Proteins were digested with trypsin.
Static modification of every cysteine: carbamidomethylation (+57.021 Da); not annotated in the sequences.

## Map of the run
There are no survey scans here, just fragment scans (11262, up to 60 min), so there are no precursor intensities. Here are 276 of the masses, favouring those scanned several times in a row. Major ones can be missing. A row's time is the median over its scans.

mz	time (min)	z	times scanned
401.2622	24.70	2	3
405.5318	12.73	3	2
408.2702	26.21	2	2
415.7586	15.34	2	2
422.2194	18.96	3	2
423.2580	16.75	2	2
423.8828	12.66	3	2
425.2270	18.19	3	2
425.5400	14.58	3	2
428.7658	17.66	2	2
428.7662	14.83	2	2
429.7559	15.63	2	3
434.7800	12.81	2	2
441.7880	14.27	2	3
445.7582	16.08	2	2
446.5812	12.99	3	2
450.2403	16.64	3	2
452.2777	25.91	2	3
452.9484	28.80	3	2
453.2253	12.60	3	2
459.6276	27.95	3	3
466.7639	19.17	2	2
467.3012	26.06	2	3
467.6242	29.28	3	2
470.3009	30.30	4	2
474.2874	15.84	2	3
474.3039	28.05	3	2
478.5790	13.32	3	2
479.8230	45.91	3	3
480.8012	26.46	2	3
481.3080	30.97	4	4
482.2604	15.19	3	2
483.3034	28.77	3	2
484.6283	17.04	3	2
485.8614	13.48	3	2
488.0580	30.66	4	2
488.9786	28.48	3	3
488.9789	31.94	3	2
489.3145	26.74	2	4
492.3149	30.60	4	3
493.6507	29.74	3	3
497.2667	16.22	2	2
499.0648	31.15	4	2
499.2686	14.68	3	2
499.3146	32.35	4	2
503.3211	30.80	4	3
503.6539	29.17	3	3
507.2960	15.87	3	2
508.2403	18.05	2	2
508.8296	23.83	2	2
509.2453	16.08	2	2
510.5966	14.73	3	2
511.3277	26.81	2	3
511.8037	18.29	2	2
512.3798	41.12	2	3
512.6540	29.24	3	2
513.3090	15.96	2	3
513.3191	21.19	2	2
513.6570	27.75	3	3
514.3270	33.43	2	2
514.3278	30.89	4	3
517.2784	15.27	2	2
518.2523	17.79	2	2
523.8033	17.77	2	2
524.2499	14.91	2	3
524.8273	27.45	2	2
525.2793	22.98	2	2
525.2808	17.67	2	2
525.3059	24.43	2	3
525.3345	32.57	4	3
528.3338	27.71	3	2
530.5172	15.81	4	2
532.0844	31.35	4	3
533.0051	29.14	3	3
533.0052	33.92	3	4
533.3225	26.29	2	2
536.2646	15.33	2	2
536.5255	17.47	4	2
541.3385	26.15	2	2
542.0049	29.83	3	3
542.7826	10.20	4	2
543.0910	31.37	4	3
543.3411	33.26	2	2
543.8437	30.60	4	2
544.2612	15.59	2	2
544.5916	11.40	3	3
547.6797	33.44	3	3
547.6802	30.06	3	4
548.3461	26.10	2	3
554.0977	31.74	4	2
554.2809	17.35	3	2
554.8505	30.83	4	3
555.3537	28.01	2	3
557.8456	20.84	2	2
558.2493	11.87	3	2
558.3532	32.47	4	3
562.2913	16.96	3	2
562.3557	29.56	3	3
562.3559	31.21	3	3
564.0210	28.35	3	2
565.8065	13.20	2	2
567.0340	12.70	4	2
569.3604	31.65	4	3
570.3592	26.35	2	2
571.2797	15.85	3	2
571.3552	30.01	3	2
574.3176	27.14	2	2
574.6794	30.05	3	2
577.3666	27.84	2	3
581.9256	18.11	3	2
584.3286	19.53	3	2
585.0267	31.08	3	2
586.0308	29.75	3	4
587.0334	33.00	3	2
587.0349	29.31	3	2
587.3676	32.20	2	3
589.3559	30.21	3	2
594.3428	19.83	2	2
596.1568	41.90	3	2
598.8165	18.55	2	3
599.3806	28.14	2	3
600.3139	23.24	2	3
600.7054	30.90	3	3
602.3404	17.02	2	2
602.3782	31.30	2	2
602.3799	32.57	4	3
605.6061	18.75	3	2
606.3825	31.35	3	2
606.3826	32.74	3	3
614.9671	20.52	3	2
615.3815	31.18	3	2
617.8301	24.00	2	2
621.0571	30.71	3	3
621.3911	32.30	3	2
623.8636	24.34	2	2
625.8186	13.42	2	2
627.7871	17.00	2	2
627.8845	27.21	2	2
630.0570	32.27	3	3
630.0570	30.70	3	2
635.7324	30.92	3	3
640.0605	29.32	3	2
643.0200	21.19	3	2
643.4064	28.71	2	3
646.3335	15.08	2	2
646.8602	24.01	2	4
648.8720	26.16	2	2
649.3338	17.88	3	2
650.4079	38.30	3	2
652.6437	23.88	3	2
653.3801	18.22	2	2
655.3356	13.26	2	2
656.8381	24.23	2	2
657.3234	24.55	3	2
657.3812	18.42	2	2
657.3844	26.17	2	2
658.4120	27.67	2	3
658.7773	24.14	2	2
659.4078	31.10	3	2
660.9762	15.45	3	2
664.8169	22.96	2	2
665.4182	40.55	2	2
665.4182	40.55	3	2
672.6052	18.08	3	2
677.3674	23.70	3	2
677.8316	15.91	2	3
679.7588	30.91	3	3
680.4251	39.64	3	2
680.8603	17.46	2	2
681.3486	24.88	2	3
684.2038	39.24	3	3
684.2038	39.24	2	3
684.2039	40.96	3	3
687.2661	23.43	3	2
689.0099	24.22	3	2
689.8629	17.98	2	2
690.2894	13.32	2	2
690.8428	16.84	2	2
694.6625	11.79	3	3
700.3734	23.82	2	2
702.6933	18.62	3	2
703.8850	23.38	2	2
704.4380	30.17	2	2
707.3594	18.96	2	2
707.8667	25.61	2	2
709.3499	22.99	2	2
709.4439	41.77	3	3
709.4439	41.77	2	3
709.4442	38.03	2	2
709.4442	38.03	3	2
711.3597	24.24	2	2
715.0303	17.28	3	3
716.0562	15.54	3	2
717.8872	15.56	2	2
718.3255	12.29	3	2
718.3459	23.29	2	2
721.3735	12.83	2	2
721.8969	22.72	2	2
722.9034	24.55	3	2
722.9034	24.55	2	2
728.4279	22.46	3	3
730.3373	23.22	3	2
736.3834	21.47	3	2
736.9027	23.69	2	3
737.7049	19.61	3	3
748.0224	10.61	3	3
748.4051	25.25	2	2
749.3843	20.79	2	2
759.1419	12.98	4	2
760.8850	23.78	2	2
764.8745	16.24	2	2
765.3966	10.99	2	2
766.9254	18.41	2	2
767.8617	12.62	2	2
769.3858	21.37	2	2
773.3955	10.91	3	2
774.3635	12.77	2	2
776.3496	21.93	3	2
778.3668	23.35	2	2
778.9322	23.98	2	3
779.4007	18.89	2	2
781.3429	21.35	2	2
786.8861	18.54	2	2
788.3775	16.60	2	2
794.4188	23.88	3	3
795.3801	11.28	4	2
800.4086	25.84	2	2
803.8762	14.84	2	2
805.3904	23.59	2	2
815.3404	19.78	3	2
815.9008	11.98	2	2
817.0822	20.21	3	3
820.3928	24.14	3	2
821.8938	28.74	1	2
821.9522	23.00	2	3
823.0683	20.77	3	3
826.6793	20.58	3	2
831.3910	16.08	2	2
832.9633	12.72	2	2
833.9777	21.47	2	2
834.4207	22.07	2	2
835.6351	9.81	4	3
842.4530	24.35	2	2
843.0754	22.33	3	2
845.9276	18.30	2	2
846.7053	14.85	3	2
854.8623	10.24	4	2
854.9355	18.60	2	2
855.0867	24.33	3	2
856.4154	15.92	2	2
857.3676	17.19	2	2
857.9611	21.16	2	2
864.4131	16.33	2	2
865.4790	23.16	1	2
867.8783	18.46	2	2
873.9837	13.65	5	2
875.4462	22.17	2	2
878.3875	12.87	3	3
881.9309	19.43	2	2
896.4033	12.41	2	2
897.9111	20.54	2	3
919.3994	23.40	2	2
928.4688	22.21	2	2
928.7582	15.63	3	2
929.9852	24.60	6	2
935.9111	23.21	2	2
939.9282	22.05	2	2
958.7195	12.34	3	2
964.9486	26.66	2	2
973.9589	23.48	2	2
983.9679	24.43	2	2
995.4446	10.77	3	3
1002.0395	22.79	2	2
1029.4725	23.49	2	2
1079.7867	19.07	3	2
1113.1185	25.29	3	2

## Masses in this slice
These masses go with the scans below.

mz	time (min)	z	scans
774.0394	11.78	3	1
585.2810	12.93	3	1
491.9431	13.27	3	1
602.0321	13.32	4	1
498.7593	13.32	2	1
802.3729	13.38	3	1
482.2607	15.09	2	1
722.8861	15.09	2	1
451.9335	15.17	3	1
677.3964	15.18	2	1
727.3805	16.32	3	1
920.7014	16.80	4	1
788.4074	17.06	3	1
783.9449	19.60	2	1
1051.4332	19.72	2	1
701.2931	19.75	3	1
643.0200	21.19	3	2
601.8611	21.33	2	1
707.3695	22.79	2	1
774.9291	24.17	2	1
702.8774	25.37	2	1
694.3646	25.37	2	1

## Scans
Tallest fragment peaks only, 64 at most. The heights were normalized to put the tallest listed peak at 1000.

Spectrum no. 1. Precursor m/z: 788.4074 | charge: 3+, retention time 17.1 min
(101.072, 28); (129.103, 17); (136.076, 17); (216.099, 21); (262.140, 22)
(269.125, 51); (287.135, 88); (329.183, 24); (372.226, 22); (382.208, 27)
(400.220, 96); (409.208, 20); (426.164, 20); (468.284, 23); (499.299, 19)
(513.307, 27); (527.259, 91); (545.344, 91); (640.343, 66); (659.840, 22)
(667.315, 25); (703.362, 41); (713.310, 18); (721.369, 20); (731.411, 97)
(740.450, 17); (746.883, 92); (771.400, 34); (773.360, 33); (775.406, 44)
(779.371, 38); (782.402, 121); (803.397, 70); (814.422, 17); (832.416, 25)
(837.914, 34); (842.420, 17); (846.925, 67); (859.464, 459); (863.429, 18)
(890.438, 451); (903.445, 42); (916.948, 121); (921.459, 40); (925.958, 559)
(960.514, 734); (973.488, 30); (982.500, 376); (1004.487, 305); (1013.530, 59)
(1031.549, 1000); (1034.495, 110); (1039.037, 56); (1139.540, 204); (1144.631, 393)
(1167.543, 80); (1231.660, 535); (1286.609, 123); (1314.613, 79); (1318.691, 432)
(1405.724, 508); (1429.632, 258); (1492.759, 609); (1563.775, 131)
Peptide matches:
1. ASQLLASEASSSSLATAGGELREK [0.99]
Labelled peaks:
(101.072, 28) [immonium Q]; (129.103, 17) [y1-H2O]; (136.076, 17) [?]; (216.099, 21) [SQ internal]; (262.140, 22) [?]
(269.125, 51) [b3-H2O]; (287.135, 88) [b3]; (329.183, 24) [y5-NH3++]; (372.226, 22) [a4]; (382.208, 27) [b4-H2O]
(400.220, 96) [b4]; (409.208, 20) [?]; (426.164, 20) [?]; (468.284, 23) [?]; (499.299, 19) [?]
(513.307, 27) [b5]; (527.259, 91) [?]; (545.344, 91) [y4]; (640.343, 66) [?]; (659.840, 22) [y13++]
(667.315, 25) [?]; (703.362, 41) [y14++]; (713.310, 18) [?]; (721.369, 20) [?]; (731.411, 97) [y6]
(740.450, 17) [?]; (746.883, 92) [y15++]; (771.400, 34) [y7-NH3]; (773.360, 33) [?]; (775.406, 44) [?]
(779.371, 38) [?]; (782.402, 121) [y16++]; (803.397, 70) [?]; (814.422, 17) [?]; (832.416, 25) [?]
(837.914, 34) [y17-H2O++]; (842.420, 17) [?]; (846.925, 67) [y17++]; (859.464, 459) [y8]; (863.429, 18) [?]
(890.438, 451) [y18++]; (903.445, 42) [?]; (916.948, 121) [y19-H2O++]; (921.459, 40) [?]; (925.958, 559) [y19++]
(960.514, 734) [y9]; (973.488, 30) [y20-H2O++]; (982.500, 376) [y20++]; (1004.487, 305) [?]; (1013.530, 59) [y10-H2O]
(1031.549, 1000) [y10]; (1034.495, 110) [?]; (1039.037, 56) [y21++]; (1139.540, 204) [?]; (1144.631, 393) [y11]
(1167.543, 80) [?]; (1231.660, 535) [y12]; (1286.609, 123) [?]; (1314.613, 79) [?]; (1318.691, 432) [y13]
(1405.724, 508) [y14]; (1429.632, 258) [?]; (1492.759, 609) [y15]; (1563.775, 131) [y16]
Another precursor seems to contribute: RAPSDIYSNYFDK [z=2] - 262.14: y2, 409.21: y3, 527.26: b5, 640.34: b6, 1167.54: b10, 1314.61: b11, 1429.63: b12

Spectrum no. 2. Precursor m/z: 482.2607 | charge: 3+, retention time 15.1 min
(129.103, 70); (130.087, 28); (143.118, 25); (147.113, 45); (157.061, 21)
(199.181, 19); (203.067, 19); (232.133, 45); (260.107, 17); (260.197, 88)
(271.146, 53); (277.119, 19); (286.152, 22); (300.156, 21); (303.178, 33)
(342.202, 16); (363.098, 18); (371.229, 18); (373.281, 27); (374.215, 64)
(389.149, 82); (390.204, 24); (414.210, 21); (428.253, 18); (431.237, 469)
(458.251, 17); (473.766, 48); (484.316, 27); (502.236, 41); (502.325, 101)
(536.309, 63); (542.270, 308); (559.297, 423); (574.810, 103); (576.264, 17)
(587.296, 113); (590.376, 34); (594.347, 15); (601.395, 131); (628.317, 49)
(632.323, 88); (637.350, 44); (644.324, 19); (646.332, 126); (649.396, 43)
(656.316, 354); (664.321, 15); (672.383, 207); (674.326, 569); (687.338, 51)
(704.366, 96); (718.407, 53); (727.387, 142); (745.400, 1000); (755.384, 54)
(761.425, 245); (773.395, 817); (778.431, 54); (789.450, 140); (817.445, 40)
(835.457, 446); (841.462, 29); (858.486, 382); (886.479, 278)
Peptide matches:
1. RPFGESVLQGAAGR [0.99]
Labelled peaks:
(129.103, 70) [?]; (130.087, 28) [?]; (143.118, 25) [?]; (147.113, 45) [?]; (157.061, 21) [?]
(199.181, 19) [?]; (203.067, 19) [?]; (232.133, 45) [?]; (260.107, 17) [?]; (260.197, 88) [?]
(271.146, 53) [?]; (277.119, 19) [?]; (286.152, 22) [y3-NH3]; (300.156, 21) [?]; (303.178, 33) [y3]
(342.202, 16) [?]; (363.098, 18) [?]; (371.229, 18) [?]; (373.281, 27) [?]; (374.215, 64) [y4]
(389.149, 82) [?]; (390.204, 24) [?]; (414.210, 21) [y5-NH3]; (428.253, 18) [SVLQ internal]; (431.237, 469) [y5]
(458.251, 17) [b4]; (473.766, 48) [?]; (484.316, 27) [?]; (502.236, 41) [?]; (502.325, 101) [?]
(536.309, 63) [?]; (542.270, 308) [y6-NH3]; (559.297, 423) [y6]; (574.810, 103) [?]; (576.264, 17) [?]
(587.296, 113) [b5]; (590.376, 34) [?]; (594.347, 15) [?]; (601.395, 131) [?]; (628.317, 49) [?]
(632.323, 88) [?]; (637.350, 44) [?]; (644.324, 19) [?]; (646.332, 126) [a6]; (649.396, 43) [?]
(656.316, 354) [b6-H2O]; (664.321, 15) [?]; (672.383, 207) [y7]; (674.326, 569) [b6]; (687.338, 51) [?]
(704.366, 96) [?]; (718.407, 53) [?]; (727.387, 142) [?]; (745.400, 1000) [a7]; (755.384, 54) [b7-H2O]
(761.425, 245) [?]; (773.395, 817) [b7]; (778.431, 54) [?]; (789.450, 140) [?]; (817.445, 40) [?]
(835.457, 446) [?]; (841.462, 29) [y9-NH3]; (858.486, 382) [y9]; (886.479, 278) [b8]

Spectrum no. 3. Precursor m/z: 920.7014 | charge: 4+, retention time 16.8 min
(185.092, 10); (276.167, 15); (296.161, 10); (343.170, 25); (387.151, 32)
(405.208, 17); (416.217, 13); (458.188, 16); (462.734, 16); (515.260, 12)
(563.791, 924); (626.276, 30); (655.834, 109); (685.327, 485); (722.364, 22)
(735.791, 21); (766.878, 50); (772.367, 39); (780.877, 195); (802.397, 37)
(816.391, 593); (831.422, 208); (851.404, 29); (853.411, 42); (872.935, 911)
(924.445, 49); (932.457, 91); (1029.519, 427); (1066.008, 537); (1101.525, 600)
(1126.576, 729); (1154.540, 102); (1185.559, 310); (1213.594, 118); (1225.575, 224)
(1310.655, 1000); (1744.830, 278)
Peptide matches:
1. RADGAVDPAATEAPTHAIPSSDAPAPSPPTPLTDETR [0.99]
Labelled peaks:
(185.092, 10) [PS internal]; (276.167, 15) [y2]; (296.161, 10) [PPT internal]; (343.170, 25) [b3]; (387.151, 32) [PSSD internal]
(405.208, 17) [y3]; (416.217, 13) [y7++]; (458.188, 16) [PSSDA internal]; (462.734, 16) [b10++]; (515.260, 12) [y9++]
(563.791, 924) [y10++]; (626.276, 30) [?]; (655.834, 109) [y12++]; (685.327, 485) [b7]; (722.364, 22) [?]
(735.791, 21) [?]; (766.878, 50) [y15-NH3++]; (772.367, 39) [b16-NH3++]; (780.877, 195) [b16++]; (802.397, 37) [?]
(816.391, 593) [b17++]; (831.422, 208) [y7]; (851.404, 29) [?]; (853.411, 42) [b9]; (872.935, 911) [b18++]
(924.445, 49) [b10]; (932.457, 91) [y8]; (1029.519, 427) [y9]; (1066.008, 537) [b22++]; (1101.525, 600) [b23++]
(1126.576, 729) [y10]; (1154.540, 102) [b12]; (1185.559, 310) [b25++]; (1213.594, 118) [y11]; (1225.575, 224) [b13]
(1310.655, 1000) [y12]; (1744.830, 278) [b18]

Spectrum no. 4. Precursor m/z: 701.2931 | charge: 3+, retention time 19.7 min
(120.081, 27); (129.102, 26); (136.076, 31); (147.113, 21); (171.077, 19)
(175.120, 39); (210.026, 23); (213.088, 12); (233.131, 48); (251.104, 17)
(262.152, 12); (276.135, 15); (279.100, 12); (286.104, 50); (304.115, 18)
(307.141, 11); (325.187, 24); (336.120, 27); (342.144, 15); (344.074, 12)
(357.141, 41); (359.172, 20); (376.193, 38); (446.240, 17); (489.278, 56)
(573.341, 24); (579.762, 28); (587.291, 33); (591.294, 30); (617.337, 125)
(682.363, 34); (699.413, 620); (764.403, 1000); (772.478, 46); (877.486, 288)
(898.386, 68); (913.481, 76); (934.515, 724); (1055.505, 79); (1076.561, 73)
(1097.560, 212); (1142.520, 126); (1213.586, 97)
Peptide matches:
1. GCPSGDPCLPYFCVQGCK [0.90]
Labelled peaks:
(120.081, 27) [immonium F]; (129.102, 26) [y1-H2O]; (136.076, 31) [immonium Y]; (147.113, 21) [y1]; (171.077, 19) [?]
(175.120, 39) [?]; (210.026, 23) [?]; (213.088, 12) [?]; (233.131, 48) [?]; (251.104, 17) [?]
(262.152, 12) [?]; (276.135, 15) [?]; (279.100, 12) [?]; (286.104, 50) [?]; (304.115, 18) [?]
(307.141, 11) [y2]; (325.187, 24) [?]; (336.120, 27) [?]; (342.144, 15) [?]; (344.074, 12) [?]
(357.141, 41) [?]; (359.172, 20) [?]; (376.193, 38) [?]; (446.240, 17) [?]; (489.278, 56) [?]
(573.341, 24) [?]; (579.762, 28) [y9++]; (587.291, 33) [?]; (591.294, 30) [y5]; (617.337, 125) [?]
(682.363, 34) [?]; (699.413, 620) [?]; (764.403, 1000) [?]; (772.478, 46) [?]; (877.486, 288) [?]
(898.386, 68) [y7]; (913.481, 76) [?]; (934.515, 724) [?]; (1055.505, 79) [?]; (1076.561, 73) [?]
(1097.560, 212) [?]; (1142.520, 126) [?]; (1213.586, 97) [?]

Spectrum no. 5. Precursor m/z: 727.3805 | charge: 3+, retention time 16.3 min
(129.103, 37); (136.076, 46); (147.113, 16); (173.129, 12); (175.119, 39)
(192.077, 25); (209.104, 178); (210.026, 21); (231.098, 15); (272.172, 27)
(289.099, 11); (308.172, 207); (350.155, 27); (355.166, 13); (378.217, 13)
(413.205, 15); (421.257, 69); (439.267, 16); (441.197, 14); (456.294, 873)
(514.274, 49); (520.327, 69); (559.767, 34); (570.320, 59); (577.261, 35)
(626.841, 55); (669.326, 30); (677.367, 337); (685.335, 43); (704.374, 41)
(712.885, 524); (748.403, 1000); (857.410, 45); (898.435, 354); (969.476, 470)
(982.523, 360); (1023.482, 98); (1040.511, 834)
Peptide matches:
1. ADSQVPSAAAAAGRREGQGKPR [0.90]
Labelled peaks:
(129.103, 37) [?]; (136.076, 46) [?]; (147.113, 16) [?]; (173.129, 12) [?]; (175.119, 39) [y1]
(192.077, 25) [?]; (209.104, 178) [?]; (210.026, 21) [?]; (231.098, 15) [?]; (272.172, 27) [y2]
(289.099, 11) [?]; (308.172, 207) [?]; (350.155, 27) [?]; (355.166, 13) [?]; (378.217, 13) [?]
(413.205, 15) [?]; (421.257, 69) [?]; (439.267, 16) [?]; (441.197, 14) [?]; (456.294, 873) [?]
(514.274, 49) [?]; (520.327, 69) [?]; (559.767, 34) [?]; (570.320, 59) [?]; (577.261, 35) [?]
(626.841, 55) [?]; (669.326, 30) [?]; (677.367, 337) [y13++]; (685.335, 43) [?]; (704.374, 41) [y14-NH3++]
(712.885, 524) [y14++]; (748.403, 1000) [y15++]; (857.410, 45) [?]; (898.435, 354) [b10]; (969.476, 470) [b11]
(982.523, 360) [?]; (1023.482, 98) [b12-NH3]; (1040.511, 834) [b12]

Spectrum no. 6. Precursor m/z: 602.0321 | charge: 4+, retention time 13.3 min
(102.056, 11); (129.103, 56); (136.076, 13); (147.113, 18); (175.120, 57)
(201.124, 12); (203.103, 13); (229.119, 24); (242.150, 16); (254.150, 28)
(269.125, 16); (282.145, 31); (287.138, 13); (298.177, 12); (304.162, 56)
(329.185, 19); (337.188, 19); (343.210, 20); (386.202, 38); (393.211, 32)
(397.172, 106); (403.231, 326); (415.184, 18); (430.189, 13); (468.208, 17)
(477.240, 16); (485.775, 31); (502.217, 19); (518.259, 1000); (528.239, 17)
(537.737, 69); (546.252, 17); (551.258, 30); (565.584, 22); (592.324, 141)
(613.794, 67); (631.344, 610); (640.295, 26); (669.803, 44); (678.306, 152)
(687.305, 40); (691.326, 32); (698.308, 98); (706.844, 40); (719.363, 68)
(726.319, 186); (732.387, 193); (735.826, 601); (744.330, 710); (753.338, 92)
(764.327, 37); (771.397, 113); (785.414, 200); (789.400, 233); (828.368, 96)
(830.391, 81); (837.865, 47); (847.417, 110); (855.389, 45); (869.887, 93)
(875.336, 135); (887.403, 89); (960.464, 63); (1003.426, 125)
Peptide matches:
1. EGLDAKEDRTEEDQGTLDVER [0.99]
Labelled peaks:
(102.056, 11) [a1]; (129.103, 56) [?]; (136.076, 13) [?]; (147.113, 18) [?]; (175.120, 57) [y1]
(201.124, 12) [LD-CO internal]; (203.103, 13) [?]; (229.119, 24) [LD internal]; (242.150, 16) [?]; (254.150, 28) [?]
(269.125, 16) [?]; (282.145, 31) [b3-H2O]; (287.138, 13) [y2-NH3]; (298.177, 12) [?]; (304.162, 56) [y2]
(329.185, 19) [AKE internal]; (337.188, 19) [?]; (343.210, 20) [?]; (386.202, 38) [y3-NH3]; (393.211, 32) [?]
(397.172, 106) [b4-H2O]; (403.231, 326) [y3]; (415.184, 18) [b4]; (430.189, 13) [?]; (468.208, 17) [b5-H2O]
(477.240, 16) [?]; (485.775, 31) [?]; (502.217, 19) [?]; (518.259, 1000) [y4]; (528.239, 17) [?]
(537.737, 69) [?]; (546.252, 17) [?]; (551.258, 30) [?]; (565.584, 22) [?]; (592.324, 141) [?]
(613.794, 67) [b11-H2O++]; (631.344, 610) [y5]; (640.295, 26) [?]; (669.803, 44) [?]; (678.306, 152) [b12-H2O++]
(687.305, 40) [b12++]; (691.326, 32) [?]; (698.308, 98) [?]; (706.844, 40) [?]; (719.363, 68) [?]
(726.319, 186) [b7-NH3]; (732.387, 193) [y6]; (735.826, 601) [b13-H2O++]; (744.330, 710) [b20+++]; (753.338, 92) [?]
(764.327, 37) [?]; (771.397, 113) [y7-H2O]; (785.414, 200) [?]; (789.400, 233) [y7]; (828.368, 96) [b15-H2O++]
(830.391, 81) [?]; (837.865, 47) [?]; (847.417, 110) [?]; (855.389, 45) [?]; (869.887, 93) [?]
(875.336, 135) [?]; (887.403, 89) [y15-H2O++]; (960.464, 63) [y16++]; (1003.426, 125) [?]

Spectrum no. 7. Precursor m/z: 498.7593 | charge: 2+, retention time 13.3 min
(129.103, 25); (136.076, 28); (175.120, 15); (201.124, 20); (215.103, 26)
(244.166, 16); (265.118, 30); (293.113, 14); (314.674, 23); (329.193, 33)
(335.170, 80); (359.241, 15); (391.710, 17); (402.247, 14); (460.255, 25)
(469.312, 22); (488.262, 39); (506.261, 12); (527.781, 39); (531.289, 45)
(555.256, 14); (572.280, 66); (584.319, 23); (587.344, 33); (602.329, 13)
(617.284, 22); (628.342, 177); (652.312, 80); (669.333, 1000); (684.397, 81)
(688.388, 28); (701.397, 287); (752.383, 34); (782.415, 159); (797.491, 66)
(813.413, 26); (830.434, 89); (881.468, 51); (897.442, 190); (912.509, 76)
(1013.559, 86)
Peptide matches:
1. VDIPNEGPR [0.99]
Labelled peaks:
(129.103, 25) [?]; (136.076, 28) [?]; (175.120, 15) [y1]; (201.124, 20) [?]; (215.103, 26) [b2]
(244.166, 16) [?]; (265.118, 30) [?]; (293.113, 14) [?]; (314.674, 23) [?]; (329.193, 33) [y3]
(335.170, 80) [y6++]; (359.241, 15) [?]; (391.710, 17) [y7++]; (402.247, 14) [?]; (460.255, 25) [?]
(469.312, 22) [?]; (488.262, 39) [?]; (506.261, 12) [?]; (527.781, 39) [?]; (531.289, 45) [?]
(555.256, 14) [y5-NH3]; (572.280, 66) [y5]; (584.319, 23) [?]; (587.344, 33) [?]; (602.329, 13) [?]
(617.284, 22) [?]; (628.342, 177) [?]; (652.312, 80) [y6-NH3]; (669.333, 1000) [y6]; (684.397, 81) [?]
(688.388, 28) [?]; (701.397, 287) [?]; (752.383, 34) [?]; (782.415, 159) [y7]; (797.491, 66) [?]
(813.413, 26) [?]; (830.434, 89) [?]; (881.468, 51) [?]; (897.442, 190) [y8]; (912.509, 76) [?]
(1013.559, 86) [?]

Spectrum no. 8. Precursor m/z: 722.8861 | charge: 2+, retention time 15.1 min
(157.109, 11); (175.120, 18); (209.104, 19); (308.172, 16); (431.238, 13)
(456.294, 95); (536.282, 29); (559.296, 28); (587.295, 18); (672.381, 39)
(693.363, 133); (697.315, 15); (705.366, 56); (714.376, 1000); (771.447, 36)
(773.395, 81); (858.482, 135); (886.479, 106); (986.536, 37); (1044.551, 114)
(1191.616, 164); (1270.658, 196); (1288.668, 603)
The same neutral mass as scan 2, at another charge and at about the same time. The peaks in common include scan 2's b5, b7, b8, y5, y6, y7 and y9.
Peptide matches:
1. RPFGESVLQGAAGR [0.99]
Labelled peaks:
(157.109, 11) [y1-H2O]; (175.120, 18) [y1]; (209.104, 19) [?]; (308.172, 16) [?]; (431.238, 13) [y5]
(456.294, 95) [?]; (536.282, 29) [b10++]; (559.296, 28) [y6]; (587.295, 18) [b5]; (672.381, 39) [y7]
(693.363, 133) [?]; (697.315, 15) [?]; (705.366, 56) [?]; (714.376, 1000) [parent-NH3++]; (771.447, 36) [y8]
(773.395, 81) [b7]; (858.482, 135) [y9]; (886.479, 106) [b8]; (986.536, 37) [?]; (1044.551, 114) [y11]
(1191.616, 164) [y12]; (1270.658, 196) [b13]; (1288.668, 603) [y13]

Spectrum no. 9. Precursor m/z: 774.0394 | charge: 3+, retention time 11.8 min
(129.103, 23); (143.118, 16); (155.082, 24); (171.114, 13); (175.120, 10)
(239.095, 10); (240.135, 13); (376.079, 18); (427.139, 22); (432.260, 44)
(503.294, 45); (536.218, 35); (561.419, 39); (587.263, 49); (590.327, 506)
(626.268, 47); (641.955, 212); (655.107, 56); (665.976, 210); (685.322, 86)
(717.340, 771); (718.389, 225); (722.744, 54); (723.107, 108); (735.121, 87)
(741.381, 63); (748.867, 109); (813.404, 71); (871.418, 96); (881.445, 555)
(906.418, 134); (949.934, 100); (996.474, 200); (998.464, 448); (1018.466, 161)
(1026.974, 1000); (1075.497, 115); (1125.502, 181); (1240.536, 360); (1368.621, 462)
Peptide matches:
1. VAPGPSADEKKDEDYQSAGSLR [0.99]
Labelled peaks:
(129.103, 23) [?]; (143.118, 16) [a2]; (155.082, 24) [PG internal]; (171.114, 13) [b2]; (175.120, 10) [y1]
(239.095, 10) [?]; (240.135, 13) [?]; (376.079, 18) [?]; (427.139, 22) [?]; (432.260, 44) [y4]
(503.294, 45) [y5]; (536.218, 35) [?]; (561.419, 39) [?]; (587.263, 49) [?]; (590.327, 506) [y6]
(626.268, 47) [?]; (641.955, 212) [?]; (655.107, 56) [?]; (665.976, 210) [?]; (685.322, 86) [?]
(717.340, 771) [y20+++]; (718.389, 225) [y7]; (722.744, 54) [?]; (723.107, 108) [?]; (735.121, 87) [?]
(741.381, 63) [?]; (748.867, 109) [y13++]; (813.404, 71) [y14++]; (871.418, 96) [?]; (881.445, 555) [y8]
(906.418, 134) [y16++]; (949.934, 100) [y17++]; (996.474, 200) [y9]; (998.464, 448) [y18++]; (1018.466, 161) [y19-NH3++]
(1026.974, 1000) [y19++]; (1075.497, 115) [y20++]; (1125.502, 181) [y10]; (1240.536, 360) [y11]; (1368.621, 462) [y12]

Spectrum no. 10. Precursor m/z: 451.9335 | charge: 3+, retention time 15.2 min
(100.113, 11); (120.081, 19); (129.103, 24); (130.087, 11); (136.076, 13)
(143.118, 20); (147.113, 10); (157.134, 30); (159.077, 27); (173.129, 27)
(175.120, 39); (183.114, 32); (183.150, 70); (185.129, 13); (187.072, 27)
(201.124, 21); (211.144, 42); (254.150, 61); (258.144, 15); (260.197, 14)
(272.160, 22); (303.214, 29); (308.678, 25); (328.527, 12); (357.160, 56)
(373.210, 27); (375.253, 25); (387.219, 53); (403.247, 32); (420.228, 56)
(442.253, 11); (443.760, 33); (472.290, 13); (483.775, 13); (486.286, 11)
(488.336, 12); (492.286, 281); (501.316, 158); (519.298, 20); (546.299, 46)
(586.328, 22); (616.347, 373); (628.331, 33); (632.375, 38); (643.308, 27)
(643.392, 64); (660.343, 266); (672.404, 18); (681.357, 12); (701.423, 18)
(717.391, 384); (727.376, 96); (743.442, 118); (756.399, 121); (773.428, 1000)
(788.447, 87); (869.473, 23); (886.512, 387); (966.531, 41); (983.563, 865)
Peptide matches:
1. LSAVPILNNEKR [0.99]
Labelled peaks:
(100.113, 11) [?]; (120.081, 19) [?]; (129.103, 24) [?]; (130.087, 11) [?]; (136.076, 13) [?]
(143.118, 20) [?]; (147.113, 10) [?]; (157.134, 30) [?]; (159.077, 27) [SA internal]; (173.129, 27) [a2]
(175.120, 39) [y1]; (183.114, 32) [b2-H2O]; (183.150, 70) [PI-CO internal]; (185.129, 13) [?]; (187.072, 27) [?]
(201.124, 21) [b2]; (211.144, 42) [PI internal]; (254.150, 61) [b3-H2O]; (258.144, 15) [EK internal]; (260.197, 14) [?]
(272.160, 22) [b3]; (303.214, 29) [y2]; (308.678, 25) [?]; (328.527, 12) [?]; (357.160, 56) [?]
(373.210, 27) [?]; (375.253, 25) [?]; (387.219, 53) [y6++]; (403.247, 32) [?]; (420.228, 56) [?]
(442.253, 11) [?]; (443.760, 33) [y7++]; (472.290, 13) [?]; (483.775, 13) [y8-NH3++]; (486.286, 11) [?]
(488.336, 12) [?]; (492.286, 281) [y8++]; (501.316, 158) [?]; (519.298, 20) [?]; (546.299, 46) [y4]
(586.328, 22) [?]; (616.347, 373) [?]; (628.331, 33) [?]; (632.375, 38) [?]; (643.308, 27) [?]
(643.392, 64) [?]; (660.343, 266) [y5]; (672.404, 18) [?]; (681.357, 12) [PILNNE internal]; (701.423, 18) [?]
(717.391, 384) [?]; (727.376, 96) [?]; (743.442, 118) [?]; (756.399, 121) [y6-NH3]; (773.428, 1000) [y6]
(788.447, 87) [?]; (869.473, 23) [?]; (886.512, 387) [y7]; (966.531, 41) [y8-NH3]; (983.563, 865) [y8]

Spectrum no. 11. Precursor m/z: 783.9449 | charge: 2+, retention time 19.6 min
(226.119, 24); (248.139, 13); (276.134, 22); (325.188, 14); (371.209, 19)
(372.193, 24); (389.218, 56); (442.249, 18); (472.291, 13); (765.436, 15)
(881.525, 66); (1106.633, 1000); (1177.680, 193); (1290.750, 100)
Peptide matches:
1. QFLAPQVPAAAPLSR selected as M+1 [0.90]
Labelled peaks:
(226.119, 24) [PQ internal]; (248.139, 13) [a2]; (276.134, 22) [b2]; (325.188, 14) [PQV internal]; (371.209, 19) [b3-H2O]
(372.193, 24) [b3-NH3]; (389.218, 56) [b3]; (442.249, 18) [b4-H2O]; (472.291, 13) [y4]; (765.436, 15) [y8-NH3]
(881.525, 66) [y9]; (1106.633, 1000) [y11]; (1177.680, 193) [y12]; (1290.750, 100) [y13]

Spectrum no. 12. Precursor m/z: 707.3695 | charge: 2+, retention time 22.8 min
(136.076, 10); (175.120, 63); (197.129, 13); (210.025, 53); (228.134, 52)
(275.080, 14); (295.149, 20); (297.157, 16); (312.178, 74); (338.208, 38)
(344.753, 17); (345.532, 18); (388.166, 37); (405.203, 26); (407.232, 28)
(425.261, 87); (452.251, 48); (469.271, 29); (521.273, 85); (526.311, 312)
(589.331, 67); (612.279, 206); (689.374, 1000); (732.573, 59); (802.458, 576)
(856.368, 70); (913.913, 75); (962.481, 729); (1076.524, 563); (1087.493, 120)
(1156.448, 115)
Peptide matches:
1. [-17.0265]-QLLNCLYTLHR [0.99]
Labelled peaks:
(136.076, 10) [immonium Y]; (175.120, 63) [y1]; (197.129, 13) [a2]; (210.025, 53) [?]; (228.134, 52) [LN internal]
(275.080, 14) [NC internal]; (295.149, 20) [y2-NH3]; (297.157, 16) [?]; (312.178, 74) [y2]; (338.208, 38) [b3]
(344.753, 17) [?]; (345.532, 18) [?]; (388.166, 37) [LNC internal]; (405.203, 26) [?]; (407.232, 28) [?]
(425.261, 87) [y3]; (452.251, 48) [b4]; (469.271, 29) [?]; (521.273, 85) [?]; (526.311, 312) [y4]
(589.331, 67) [?]; (612.279, 206) [b5]; (689.374, 1000) [y5]; (732.573, 59) [?]; (802.458, 576) [y6]
(856.368, 70) [?]; (913.913, 75) [?]; (962.481, 729) [y7]; (1076.524, 563) [y8]; (1087.493, 120) [?]
(1156.448, 115) [?]

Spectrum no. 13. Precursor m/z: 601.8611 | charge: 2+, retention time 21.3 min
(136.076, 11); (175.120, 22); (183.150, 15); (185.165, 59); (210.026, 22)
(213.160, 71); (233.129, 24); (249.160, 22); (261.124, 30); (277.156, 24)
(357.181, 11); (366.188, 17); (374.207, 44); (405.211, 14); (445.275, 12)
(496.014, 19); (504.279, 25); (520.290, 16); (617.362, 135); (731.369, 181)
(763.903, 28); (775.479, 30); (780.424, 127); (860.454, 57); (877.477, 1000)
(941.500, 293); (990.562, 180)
Peptide matches:
1. VILPYLVTER [0.99]
Labelled peaks:
(136.076, 11) [immonium Y]; (175.120, 22) [y1]; (183.150, 15) [?]; (185.165, 59) [a2]; (210.026, 22) [?]
(213.160, 71) [b2]; (233.129, 24) [PY-CO internal]; (249.160, 22) [YL-CO internal]; (261.124, 30) [PY internal]; (277.156, 24) [YL internal]
(357.181, 11) [?]; (366.188, 17) [?]; (374.207, 44) [LPY internal]; (405.211, 14) [y3]; (445.275, 12) [?]
(496.014, 19) [?]; (504.279, 25) [y4]; (520.290, 16) [?]; (617.362, 135) [y5]; (731.369, 181) [?]
(763.903, 28) [?]; (775.479, 30) [?]; (780.424, 127) [y6]; (860.454, 57) [y7-NH3]; (877.477, 1000) [y7]
(941.500, 293) [?]; (990.562, 180) [y8]

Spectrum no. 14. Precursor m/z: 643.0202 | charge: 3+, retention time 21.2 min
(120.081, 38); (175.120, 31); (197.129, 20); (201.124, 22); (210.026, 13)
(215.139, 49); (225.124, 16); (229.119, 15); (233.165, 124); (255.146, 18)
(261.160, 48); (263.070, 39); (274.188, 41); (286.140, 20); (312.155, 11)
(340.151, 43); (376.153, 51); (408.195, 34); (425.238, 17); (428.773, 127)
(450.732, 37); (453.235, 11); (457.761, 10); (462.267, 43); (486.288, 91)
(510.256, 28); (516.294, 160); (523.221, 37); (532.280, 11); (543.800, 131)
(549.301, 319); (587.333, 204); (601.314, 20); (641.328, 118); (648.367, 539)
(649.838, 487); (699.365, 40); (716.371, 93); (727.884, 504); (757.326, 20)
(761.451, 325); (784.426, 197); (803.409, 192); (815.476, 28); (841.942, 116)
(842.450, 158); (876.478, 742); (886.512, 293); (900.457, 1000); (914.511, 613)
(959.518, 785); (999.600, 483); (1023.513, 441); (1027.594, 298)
Peptide matches:
1. LERPLSFALPSEAPFPR [0.90]
Labelled peaks:
(120.081, 38) [immonium F]; (175.120, 31) [y1]; (197.129, 20) [?]; (201.124, 22) [?]; (210.026, 13) [?]
(215.139, 49) [a2]; (225.124, 16) [b2-H2O]; (229.119, 15) [?]; (233.165, 124) [?]; (255.146, 18) [y2-NH3]
(261.160, 48) [?]; (263.070, 39) [?]; (274.188, 41) [?]; (286.140, 20) [?]; (312.155, 11) [?]
(340.151, 43) [?]; (376.153, 51) [?]; (408.195, 34) [?]; (425.238, 17) [?]; (428.773, 127) [?]
(450.732, 37) [y8++]; (453.235, 11) [?]; (457.761, 10) [b8++]; (462.267, 43) [?]; (486.288, 91) [?]
(510.256, 28) [?]; (516.294, 160) [y4]; (523.221, 37) [?]; (532.280, 11) [?]; (543.800, 131) [?]
(549.301, 319) [?]; (587.333, 204) [y5]; (601.314, 20) [?]; (641.328, 118) [?]; (648.367, 539) [?]
(649.838, 487) [?]; (699.365, 40) [?]; (716.371, 93) [y6]; (727.884, 504) [?]; (757.326, 20) [?]
(761.451, 325) [?]; (784.426, 197) [?]; (803.409, 192) [y7]; (815.476, 28) [?]; (841.942, 116) [?]
(842.450, 158) [?]; (876.478, 742) [?]; (886.512, 293) [a8]; (900.457, 1000) [y8]; (914.511, 613) [b8]
(959.518, 785) [?]; (999.600, 483) [a9]; (1023.513, 441) [?]; (1027.594, 298) [b9]

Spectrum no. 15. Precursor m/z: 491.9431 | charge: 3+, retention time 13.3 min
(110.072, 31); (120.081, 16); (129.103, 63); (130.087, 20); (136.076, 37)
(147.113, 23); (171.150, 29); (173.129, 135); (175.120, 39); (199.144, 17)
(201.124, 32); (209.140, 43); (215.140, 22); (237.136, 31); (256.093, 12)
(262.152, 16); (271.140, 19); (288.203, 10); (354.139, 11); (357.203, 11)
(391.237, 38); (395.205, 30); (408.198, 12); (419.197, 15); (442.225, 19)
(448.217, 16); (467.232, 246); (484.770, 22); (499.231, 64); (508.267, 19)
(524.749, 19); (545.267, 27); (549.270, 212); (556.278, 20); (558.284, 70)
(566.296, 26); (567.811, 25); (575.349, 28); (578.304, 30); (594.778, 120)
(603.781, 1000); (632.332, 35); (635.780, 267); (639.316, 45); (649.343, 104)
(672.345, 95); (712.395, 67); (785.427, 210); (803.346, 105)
Peptide matches:
1. HVNGVAAIHSELVK [0.99]
Labelled peaks:
(110.072, 31) [immonium H]; (120.081, 16) [?]; (129.103, 63) [y1-H2O]; (130.087, 20) [y1-NH3]; (136.076, 37) [?]
(147.113, 23) [y1]; (171.150, 29) [?]; (173.129, 135) [?]; (175.120, 39) [?]; (199.144, 17) [?]
(201.124, 32) [?]; (209.140, 43) [a2]; (215.140, 22) [?]; (237.136, 31) [b2]; (256.093, 12) [?]
(262.152, 16) [?]; (271.140, 19) [?]; (288.203, 10) [?]; (354.139, 11) [?]; (357.203, 11) [?]
(391.237, 38) [?]; (395.205, 30) [?]; (408.198, 12) [b4]; (419.197, 15) [?]; (442.225, 19) [?]
(448.217, 16) [?]; (467.232, 246) [?]; (484.770, 22) [?]; (499.231, 64) [?]; (508.267, 19) [?]
(524.749, 19) [?]; (545.267, 27) [?]; (549.270, 212) [b11-H2O++]; (556.278, 20) [?]; (558.284, 70) [b11++]
(566.296, 26) [?]; (567.811, 25) [?]; (575.349, 28) [y5]; (578.304, 30) [b6]; (594.778, 120) [?]
(603.781, 1000) [?]; (632.332, 35) [?]; (635.780, 267) [?]; (639.316, 45) [?]; (649.343, 104) [b7]
(672.345, 95) [?]; (712.395, 67) [y6]; (785.427, 210) [?]; (803.346, 105) [?]

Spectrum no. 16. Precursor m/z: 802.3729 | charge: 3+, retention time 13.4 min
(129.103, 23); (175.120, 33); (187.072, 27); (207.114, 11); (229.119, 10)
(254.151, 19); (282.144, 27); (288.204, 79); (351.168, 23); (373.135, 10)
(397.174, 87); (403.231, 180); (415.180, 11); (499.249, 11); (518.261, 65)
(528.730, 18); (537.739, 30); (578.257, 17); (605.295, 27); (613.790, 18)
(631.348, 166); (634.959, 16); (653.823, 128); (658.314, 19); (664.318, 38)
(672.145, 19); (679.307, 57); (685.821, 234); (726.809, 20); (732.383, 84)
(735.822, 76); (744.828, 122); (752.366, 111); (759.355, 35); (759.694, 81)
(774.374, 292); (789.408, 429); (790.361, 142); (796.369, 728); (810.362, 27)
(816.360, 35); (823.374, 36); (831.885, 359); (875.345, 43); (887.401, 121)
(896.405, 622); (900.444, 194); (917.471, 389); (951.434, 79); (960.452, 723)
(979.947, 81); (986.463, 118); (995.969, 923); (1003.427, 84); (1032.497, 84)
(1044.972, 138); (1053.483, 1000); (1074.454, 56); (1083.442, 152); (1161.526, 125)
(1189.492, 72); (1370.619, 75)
The same neutral mass as scan 6, in a different charge state and at about the same time. Shared peaks include that scan's b4, y1, y3, y4, y5, y6, y7 and y16++.
Peptide matches:
1. EGLDAKEDRTEEDQGTLDVER [0.99]
Labelled peaks:
(129.103, 23) [?]; (175.120, 33) [y1]; (187.072, 27) [b2]; (207.114, 11) [?]; (229.119, 10) [LD internal]
(254.151, 19) [?]; (282.144, 27) [b3-H2O]; (288.204, 79) [?]; (351.168, 23) [?]; (373.135, 10) [EDQ internal]
(397.174, 87) [b4-H2O]; (403.231, 180) [y3]; (415.180, 11) [b4]; (499.249, 11) [?]; (518.261, 65) [y4]
(528.730, 18) [?]; (537.739, 30) [?]; (578.257, 17) [?]; (605.295, 27) [?]; (613.790, 18) [b11-H2O++]
(631.348, 166) [y5]; (634.959, 16) [?]; (653.823, 128) [?]; (658.314, 19) [?]; (664.318, 38) [?]
(672.145, 19) [?]; (679.307, 57) [?]; (685.821, 234) [?]; (726.809, 20) [?]; (732.383, 84) [y6]
(735.822, 76) [b13-H2O++]; (744.828, 122) [b13++]; (752.366, 111) [?]; (759.355, 35) [?]; (759.694, 81) [?]
(774.374, 292) [y13++]; (789.408, 429) [y7]; (790.361, 142) [?]; (796.369, 728) [parent-H2O+++]; (810.362, 27) [?]
(816.360, 35) [?]; (823.374, 36) [y14-NH3++]; (831.885, 359) [y14++]; (875.345, 43) [?]; (887.401, 121) [y15-H2O++]
(896.405, 622) [y15++]; (900.444, 194) [y8-NH3]; (917.471, 389) [y8]; (951.434, 79) [?]; (960.452, 723) [y16++]
(979.947, 81) [?]; (986.463, 118) [?]; (995.969, 923) [y17++]; (1003.427, 84) [?]; (1032.497, 84) [y9]
(1044.972, 138) [y18-NH3++]; (1053.483, 1000) [y18++]; (1074.454, 56) [?]; (1083.442, 152) [?]; (1161.526, 125) [y10]
(1189.492, 72) [?]; (1370.619, 75) [?]

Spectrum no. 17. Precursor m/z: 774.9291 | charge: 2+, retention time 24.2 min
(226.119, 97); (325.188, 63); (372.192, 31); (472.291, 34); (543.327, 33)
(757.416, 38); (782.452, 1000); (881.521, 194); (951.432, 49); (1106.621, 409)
Peptide matches:
1. [-17.0265]-QFLAPQVPAAAPLSR [0.90]
Labelled peaks:
(226.119, 97) [PQ internal]; (325.188, 63) [PQV internal]; (372.192, 31) [b3]; (472.291, 34) [y4]; (543.327, 33) [y5]
(757.416, 38) [?]; (782.452, 1000) [y8]; (881.521, 194) [y9]; (951.432, 49) [?]; (1106.621, 409) [y11]

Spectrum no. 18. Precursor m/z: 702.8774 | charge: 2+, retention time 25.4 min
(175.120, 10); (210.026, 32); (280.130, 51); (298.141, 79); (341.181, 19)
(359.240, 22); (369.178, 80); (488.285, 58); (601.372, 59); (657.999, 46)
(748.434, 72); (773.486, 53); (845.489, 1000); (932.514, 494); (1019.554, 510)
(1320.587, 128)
Peptide matches:
1. QSVASSPFLEALR [0.99]
Labelled peaks:
(175.120, 10) [y1]; (210.026, 32) [?]; (280.130, 51) [?]; (298.141, 79) [b3-NH3]; (341.181, 19) [?]
(359.240, 22) [y3]; (369.178, 80) [b4-NH3]; (488.285, 58) [y4]; (601.372, 59) [y5]; (657.999, 46) [?]
(748.434, 72) [y6]; (773.486, 53) [?]; (845.489, 1000) [y7]; (932.514, 494) [y8]; (1019.554, 510) [y9]
(1320.587, 128) [?]

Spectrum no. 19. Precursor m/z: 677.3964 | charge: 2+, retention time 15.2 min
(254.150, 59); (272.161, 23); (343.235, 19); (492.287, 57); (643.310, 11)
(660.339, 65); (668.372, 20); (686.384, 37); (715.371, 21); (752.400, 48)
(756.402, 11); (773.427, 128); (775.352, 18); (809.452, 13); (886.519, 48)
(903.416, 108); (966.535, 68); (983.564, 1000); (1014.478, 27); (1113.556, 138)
Same neutral mass as scan 10, at another charge and at about the same time. Recurring here: that scan's b3, y5, y6, y7, y8 and y8++.
Peptide matches:
1. LSAVPILNNEKR [0.90]
Labelled peaks:
(254.150, 59) [b3-H2O]; (272.161, 23) [b3]; (343.235, 19) [?]; (492.287, 57) [y8++]; (643.310, 11) [y5-NH3]
(660.339, 65) [y5]; (668.372, 20) [?]; (686.384, 37) [?]; (715.371, 21) [?]; (752.400, 48) [?]
(756.402, 11) [y6-NH3]; (773.427, 128) [y6]; (775.352, 18) [?]; (809.452, 13) [?]; (886.519, 48) [y7]
(903.416, 108) [?]; (966.535, 68) [y8-NH3]; (983.564, 1000) [y8]; (1014.478, 27) [?]; (1113.556, 138) [?]

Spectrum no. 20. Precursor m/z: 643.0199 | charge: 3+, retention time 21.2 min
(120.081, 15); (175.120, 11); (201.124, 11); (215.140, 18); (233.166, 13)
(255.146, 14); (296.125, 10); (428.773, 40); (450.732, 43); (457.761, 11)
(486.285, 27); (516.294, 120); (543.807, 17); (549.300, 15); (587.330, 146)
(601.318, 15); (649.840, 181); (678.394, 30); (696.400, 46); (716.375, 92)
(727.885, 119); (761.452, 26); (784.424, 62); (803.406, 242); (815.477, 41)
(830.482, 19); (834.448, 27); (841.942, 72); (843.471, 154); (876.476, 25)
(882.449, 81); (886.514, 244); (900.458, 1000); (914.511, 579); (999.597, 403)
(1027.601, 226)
The same precursor as scan 14 and at about the same time. Recurring here: that scan's b9, y1, y4, y5, y6, y7, y8 and y8++.
Peptide matches:
1. LERPLSFALPSEAPFPR [0.99]
Labelled peaks:
(120.081, 15) [immonium F]; (175.120, 11) [y1]; (201.124, 11) [LS internal]; (215.140, 18) [a2]; (233.166, 13) [?]
(255.146, 14) [y2-NH3]; (296.125, 10) [?]; (428.773, 40) [?]; (450.732, 43) [y8++]; (457.761, 11) [b8++]
(486.285, 27) [?]; (516.294, 120) [y4]; (543.807, 17) [?]; (549.300, 15) [?]; (587.330, 146) [y5]
(601.318, 15) [?]; (649.840, 181) [?]; (678.394, 30) [b6-H2O]; (696.400, 46) [b6]; (716.375, 92) [y6]
(727.885, 119) [?]; (761.452, 26) [?]; (784.424, 62) [?]; (803.406, 242) [y7]; (815.477, 41) [a7]
(830.482, 19) [?]; (834.448, 27) [y15-NH3++]; (841.942, 72) [?]; (843.471, 154) [b7]; (876.476, 25) [?]
(882.449, 81) [y8-H2O]; (886.514, 244) [a8]; (900.458, 1000) [y8]; (914.511, 579) [b8]; (999.597, 403) [a9]
(1027.601, 226) [b9]

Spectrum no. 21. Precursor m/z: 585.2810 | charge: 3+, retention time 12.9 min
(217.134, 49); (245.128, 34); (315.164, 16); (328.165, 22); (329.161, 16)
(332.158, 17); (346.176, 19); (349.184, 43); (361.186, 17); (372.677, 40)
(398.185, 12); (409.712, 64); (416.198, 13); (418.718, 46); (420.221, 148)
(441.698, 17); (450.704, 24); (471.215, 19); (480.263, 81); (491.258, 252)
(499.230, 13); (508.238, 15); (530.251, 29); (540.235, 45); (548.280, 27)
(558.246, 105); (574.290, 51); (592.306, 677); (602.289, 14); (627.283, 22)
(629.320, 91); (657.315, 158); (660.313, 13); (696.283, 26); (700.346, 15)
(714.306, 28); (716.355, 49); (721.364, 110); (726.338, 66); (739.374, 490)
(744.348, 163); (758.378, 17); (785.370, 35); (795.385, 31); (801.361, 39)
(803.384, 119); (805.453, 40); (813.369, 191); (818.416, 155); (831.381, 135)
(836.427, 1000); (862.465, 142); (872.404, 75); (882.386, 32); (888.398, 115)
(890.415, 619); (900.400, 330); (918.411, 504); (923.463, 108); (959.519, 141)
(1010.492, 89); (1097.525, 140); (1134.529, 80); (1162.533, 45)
Peptide matches:
1. GRPCSVSSSPFTAASSR [0.99]
Labelled peaks:
(217.134, 49) [?]; (245.128, 34) [y2-NH3]; (315.164, 16) [?]; (328.165, 22) [PFT-H2O internal]; (329.161, 16) [b6++]
(332.158, 17) [y3-NH3]; (346.176, 19) [PFT internal]; (349.184, 43) [y3]; (361.186, 17) [y7-H2O++]; (372.677, 40) [b7++]
(398.185, 12) [?]; (409.712, 64) [y8-H2O++]; (416.198, 13) [?]; (418.718, 46) [y8++]; (420.221, 148) [y4]
(441.698, 17) [?]; (450.704, 24) [b9-H2O++]; (471.215, 19) [b4]; (480.263, 81) [?]; (491.258, 252) [y5]
(499.230, 13) [b10-H2O++]; (508.238, 15) [b10++]; (530.251, 29) [a5]; (540.235, 45) [b5-H2O]; (548.280, 27) [?]
(558.246, 105) [b5]; (574.290, 51) [y6-H2O]; (592.306, 677) [y6]; (602.289, 14) [?]; (627.283, 22) [?]
(629.320, 91) [a6]; (657.315, 158) [b6]; (660.313, 13) [?]; (696.283, 26) [?]; (700.346, 15) [?]
(714.306, 28) [?]; (716.355, 49) [a7]; (721.364, 110) [y7-H2O]; (726.338, 66) [b7-H2O]; (739.374, 490) [y7]
(744.348, 163) [b7]; (758.378, 17) [?]; (785.370, 35) [?]; (795.385, 31) [?]; (801.361, 39) [?]
(803.384, 119) [a8]; (805.453, 40) [?]; (813.369, 191) [b8-H2O]; (818.416, 155) [y8-H2O]; (831.381, 135) [b8]
(836.427, 1000) [y8]; (862.465, 142) [?]; (872.404, 75) [?]; (882.386, 32) [?]; (888.398, 115) [?]
(890.415, 619) [a9]; (900.400, 330) [b9-H2O]; (918.411, 504) [b9]; (923.463, 108) [y9]; (959.519, 141) [?]
(1010.492, 89) [y10]; (1097.525, 140) [y11]; (1134.529, 80) [?]; (1162.533, 45) [b11]

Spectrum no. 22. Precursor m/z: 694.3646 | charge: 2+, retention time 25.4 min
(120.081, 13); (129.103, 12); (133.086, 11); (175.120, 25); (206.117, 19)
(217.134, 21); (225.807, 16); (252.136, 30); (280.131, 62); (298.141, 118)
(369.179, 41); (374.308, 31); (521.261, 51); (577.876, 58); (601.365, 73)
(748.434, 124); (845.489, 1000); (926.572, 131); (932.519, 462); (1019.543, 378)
Compared with scan 18, the neutral mass is about 17.03 Da lighter. Recurring here: that scan's y1, y5, y6, y7, y8 and y9.
Peptide matches:
1. [-17.0265]-QSVASSPFLEALR [0.99]
Labelled peaks:
(120.081, 13) [immonium F]; (129.103, 12) [?]; (133.086, 11) [?]; (175.120, 25) [y1]; (206.117, 19) [?]
(217.134, 21) [?]; (225.807, 16) [?]; (252.136, 30) [?]; (280.131, 62) [b3-H2O]; (298.141, 118) [b3]
(369.179, 41) [b4]; (374.308, 31) [?]; (521.261, 51) [?]; (577.876, 58) [?]; (601.365, 73) [y5]
(748.434, 124) [y6]; (845.489, 1000) [y7]; (926.572, 131) [?]; (932.519, 462) [y8]; (1019.543, 378) [y9]

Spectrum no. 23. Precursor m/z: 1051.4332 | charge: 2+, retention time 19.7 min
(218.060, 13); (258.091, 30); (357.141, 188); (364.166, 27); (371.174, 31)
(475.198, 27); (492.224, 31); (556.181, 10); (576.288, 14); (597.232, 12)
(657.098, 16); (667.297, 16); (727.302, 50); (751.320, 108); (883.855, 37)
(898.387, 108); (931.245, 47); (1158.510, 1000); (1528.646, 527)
Peptide matches:
1. GCPSGDPCLPYFCVQGCK [0.90]
Labelled peaks:
(218.060, 13) [b2]; (258.091, 30) [CP internal]; (357.141, 188) [PSGD internal]; (364.166, 27) [y3]; (371.174, 31) [PCL internal]
(475.198, 27) [y4-NH3]; (492.224, 31) [y4]; (556.181, 10) [b6-H2O]; (576.288, 14) [?]; (597.232, 12) [?]
(657.098, 16) [?]; (667.297, 16) [PYFCV internal]; (727.302, 50) [?]; (751.320, 108) [y6]; (883.855, 37) [?]
(898.387, 108) [y7]; (931.245, 47) [?]; (1158.510, 1000) [y9]; (1528.646, 527) [?]

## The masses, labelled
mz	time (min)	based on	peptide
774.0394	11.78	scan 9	VAPGPSADEKKDEDYQSAGSLR
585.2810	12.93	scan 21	GRPCSVSSSPFTAASSR
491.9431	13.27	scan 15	HVNGVAAIHSELVK
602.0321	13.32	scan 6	EGLDAKEDRTEEDQGTLDVER
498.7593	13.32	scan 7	VDIPNEGPR
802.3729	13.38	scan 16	EGLDAKEDRTEEDQGTLDVER
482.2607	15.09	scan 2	RPFGESVLQGAAGR
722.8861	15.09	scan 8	RPFGESVLQGAAGR
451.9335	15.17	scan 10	LSAVPILNNEKR
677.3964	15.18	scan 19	LSAVPILNNEKR
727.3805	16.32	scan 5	ADSQVPSAAAAAGRREGQGKPR
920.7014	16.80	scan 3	RADGAVDPAATEAPTHAIPSSDAPAPSPPTPLTDETR
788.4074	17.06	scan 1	ASQLLASEASSSSLATAGGELREK
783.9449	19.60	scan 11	QFLAPQVPAAAPLSR selected as M+1
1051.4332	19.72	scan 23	GCPSGDPCLPYFCVQGCK
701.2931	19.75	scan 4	GCPSGDPCLPYFCVQGCK
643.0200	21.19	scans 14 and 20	LERPLSFALPSEAPFPR
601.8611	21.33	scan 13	VILPYLVTER
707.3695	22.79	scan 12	[-17.0265]-QLLNCLYTLHR
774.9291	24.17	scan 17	[-17.0265]-QFLAPQVPAAAPLSR
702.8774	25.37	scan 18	QSVASSPFLEALR
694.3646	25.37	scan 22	[-17.0265]-QSVASSPFLEALR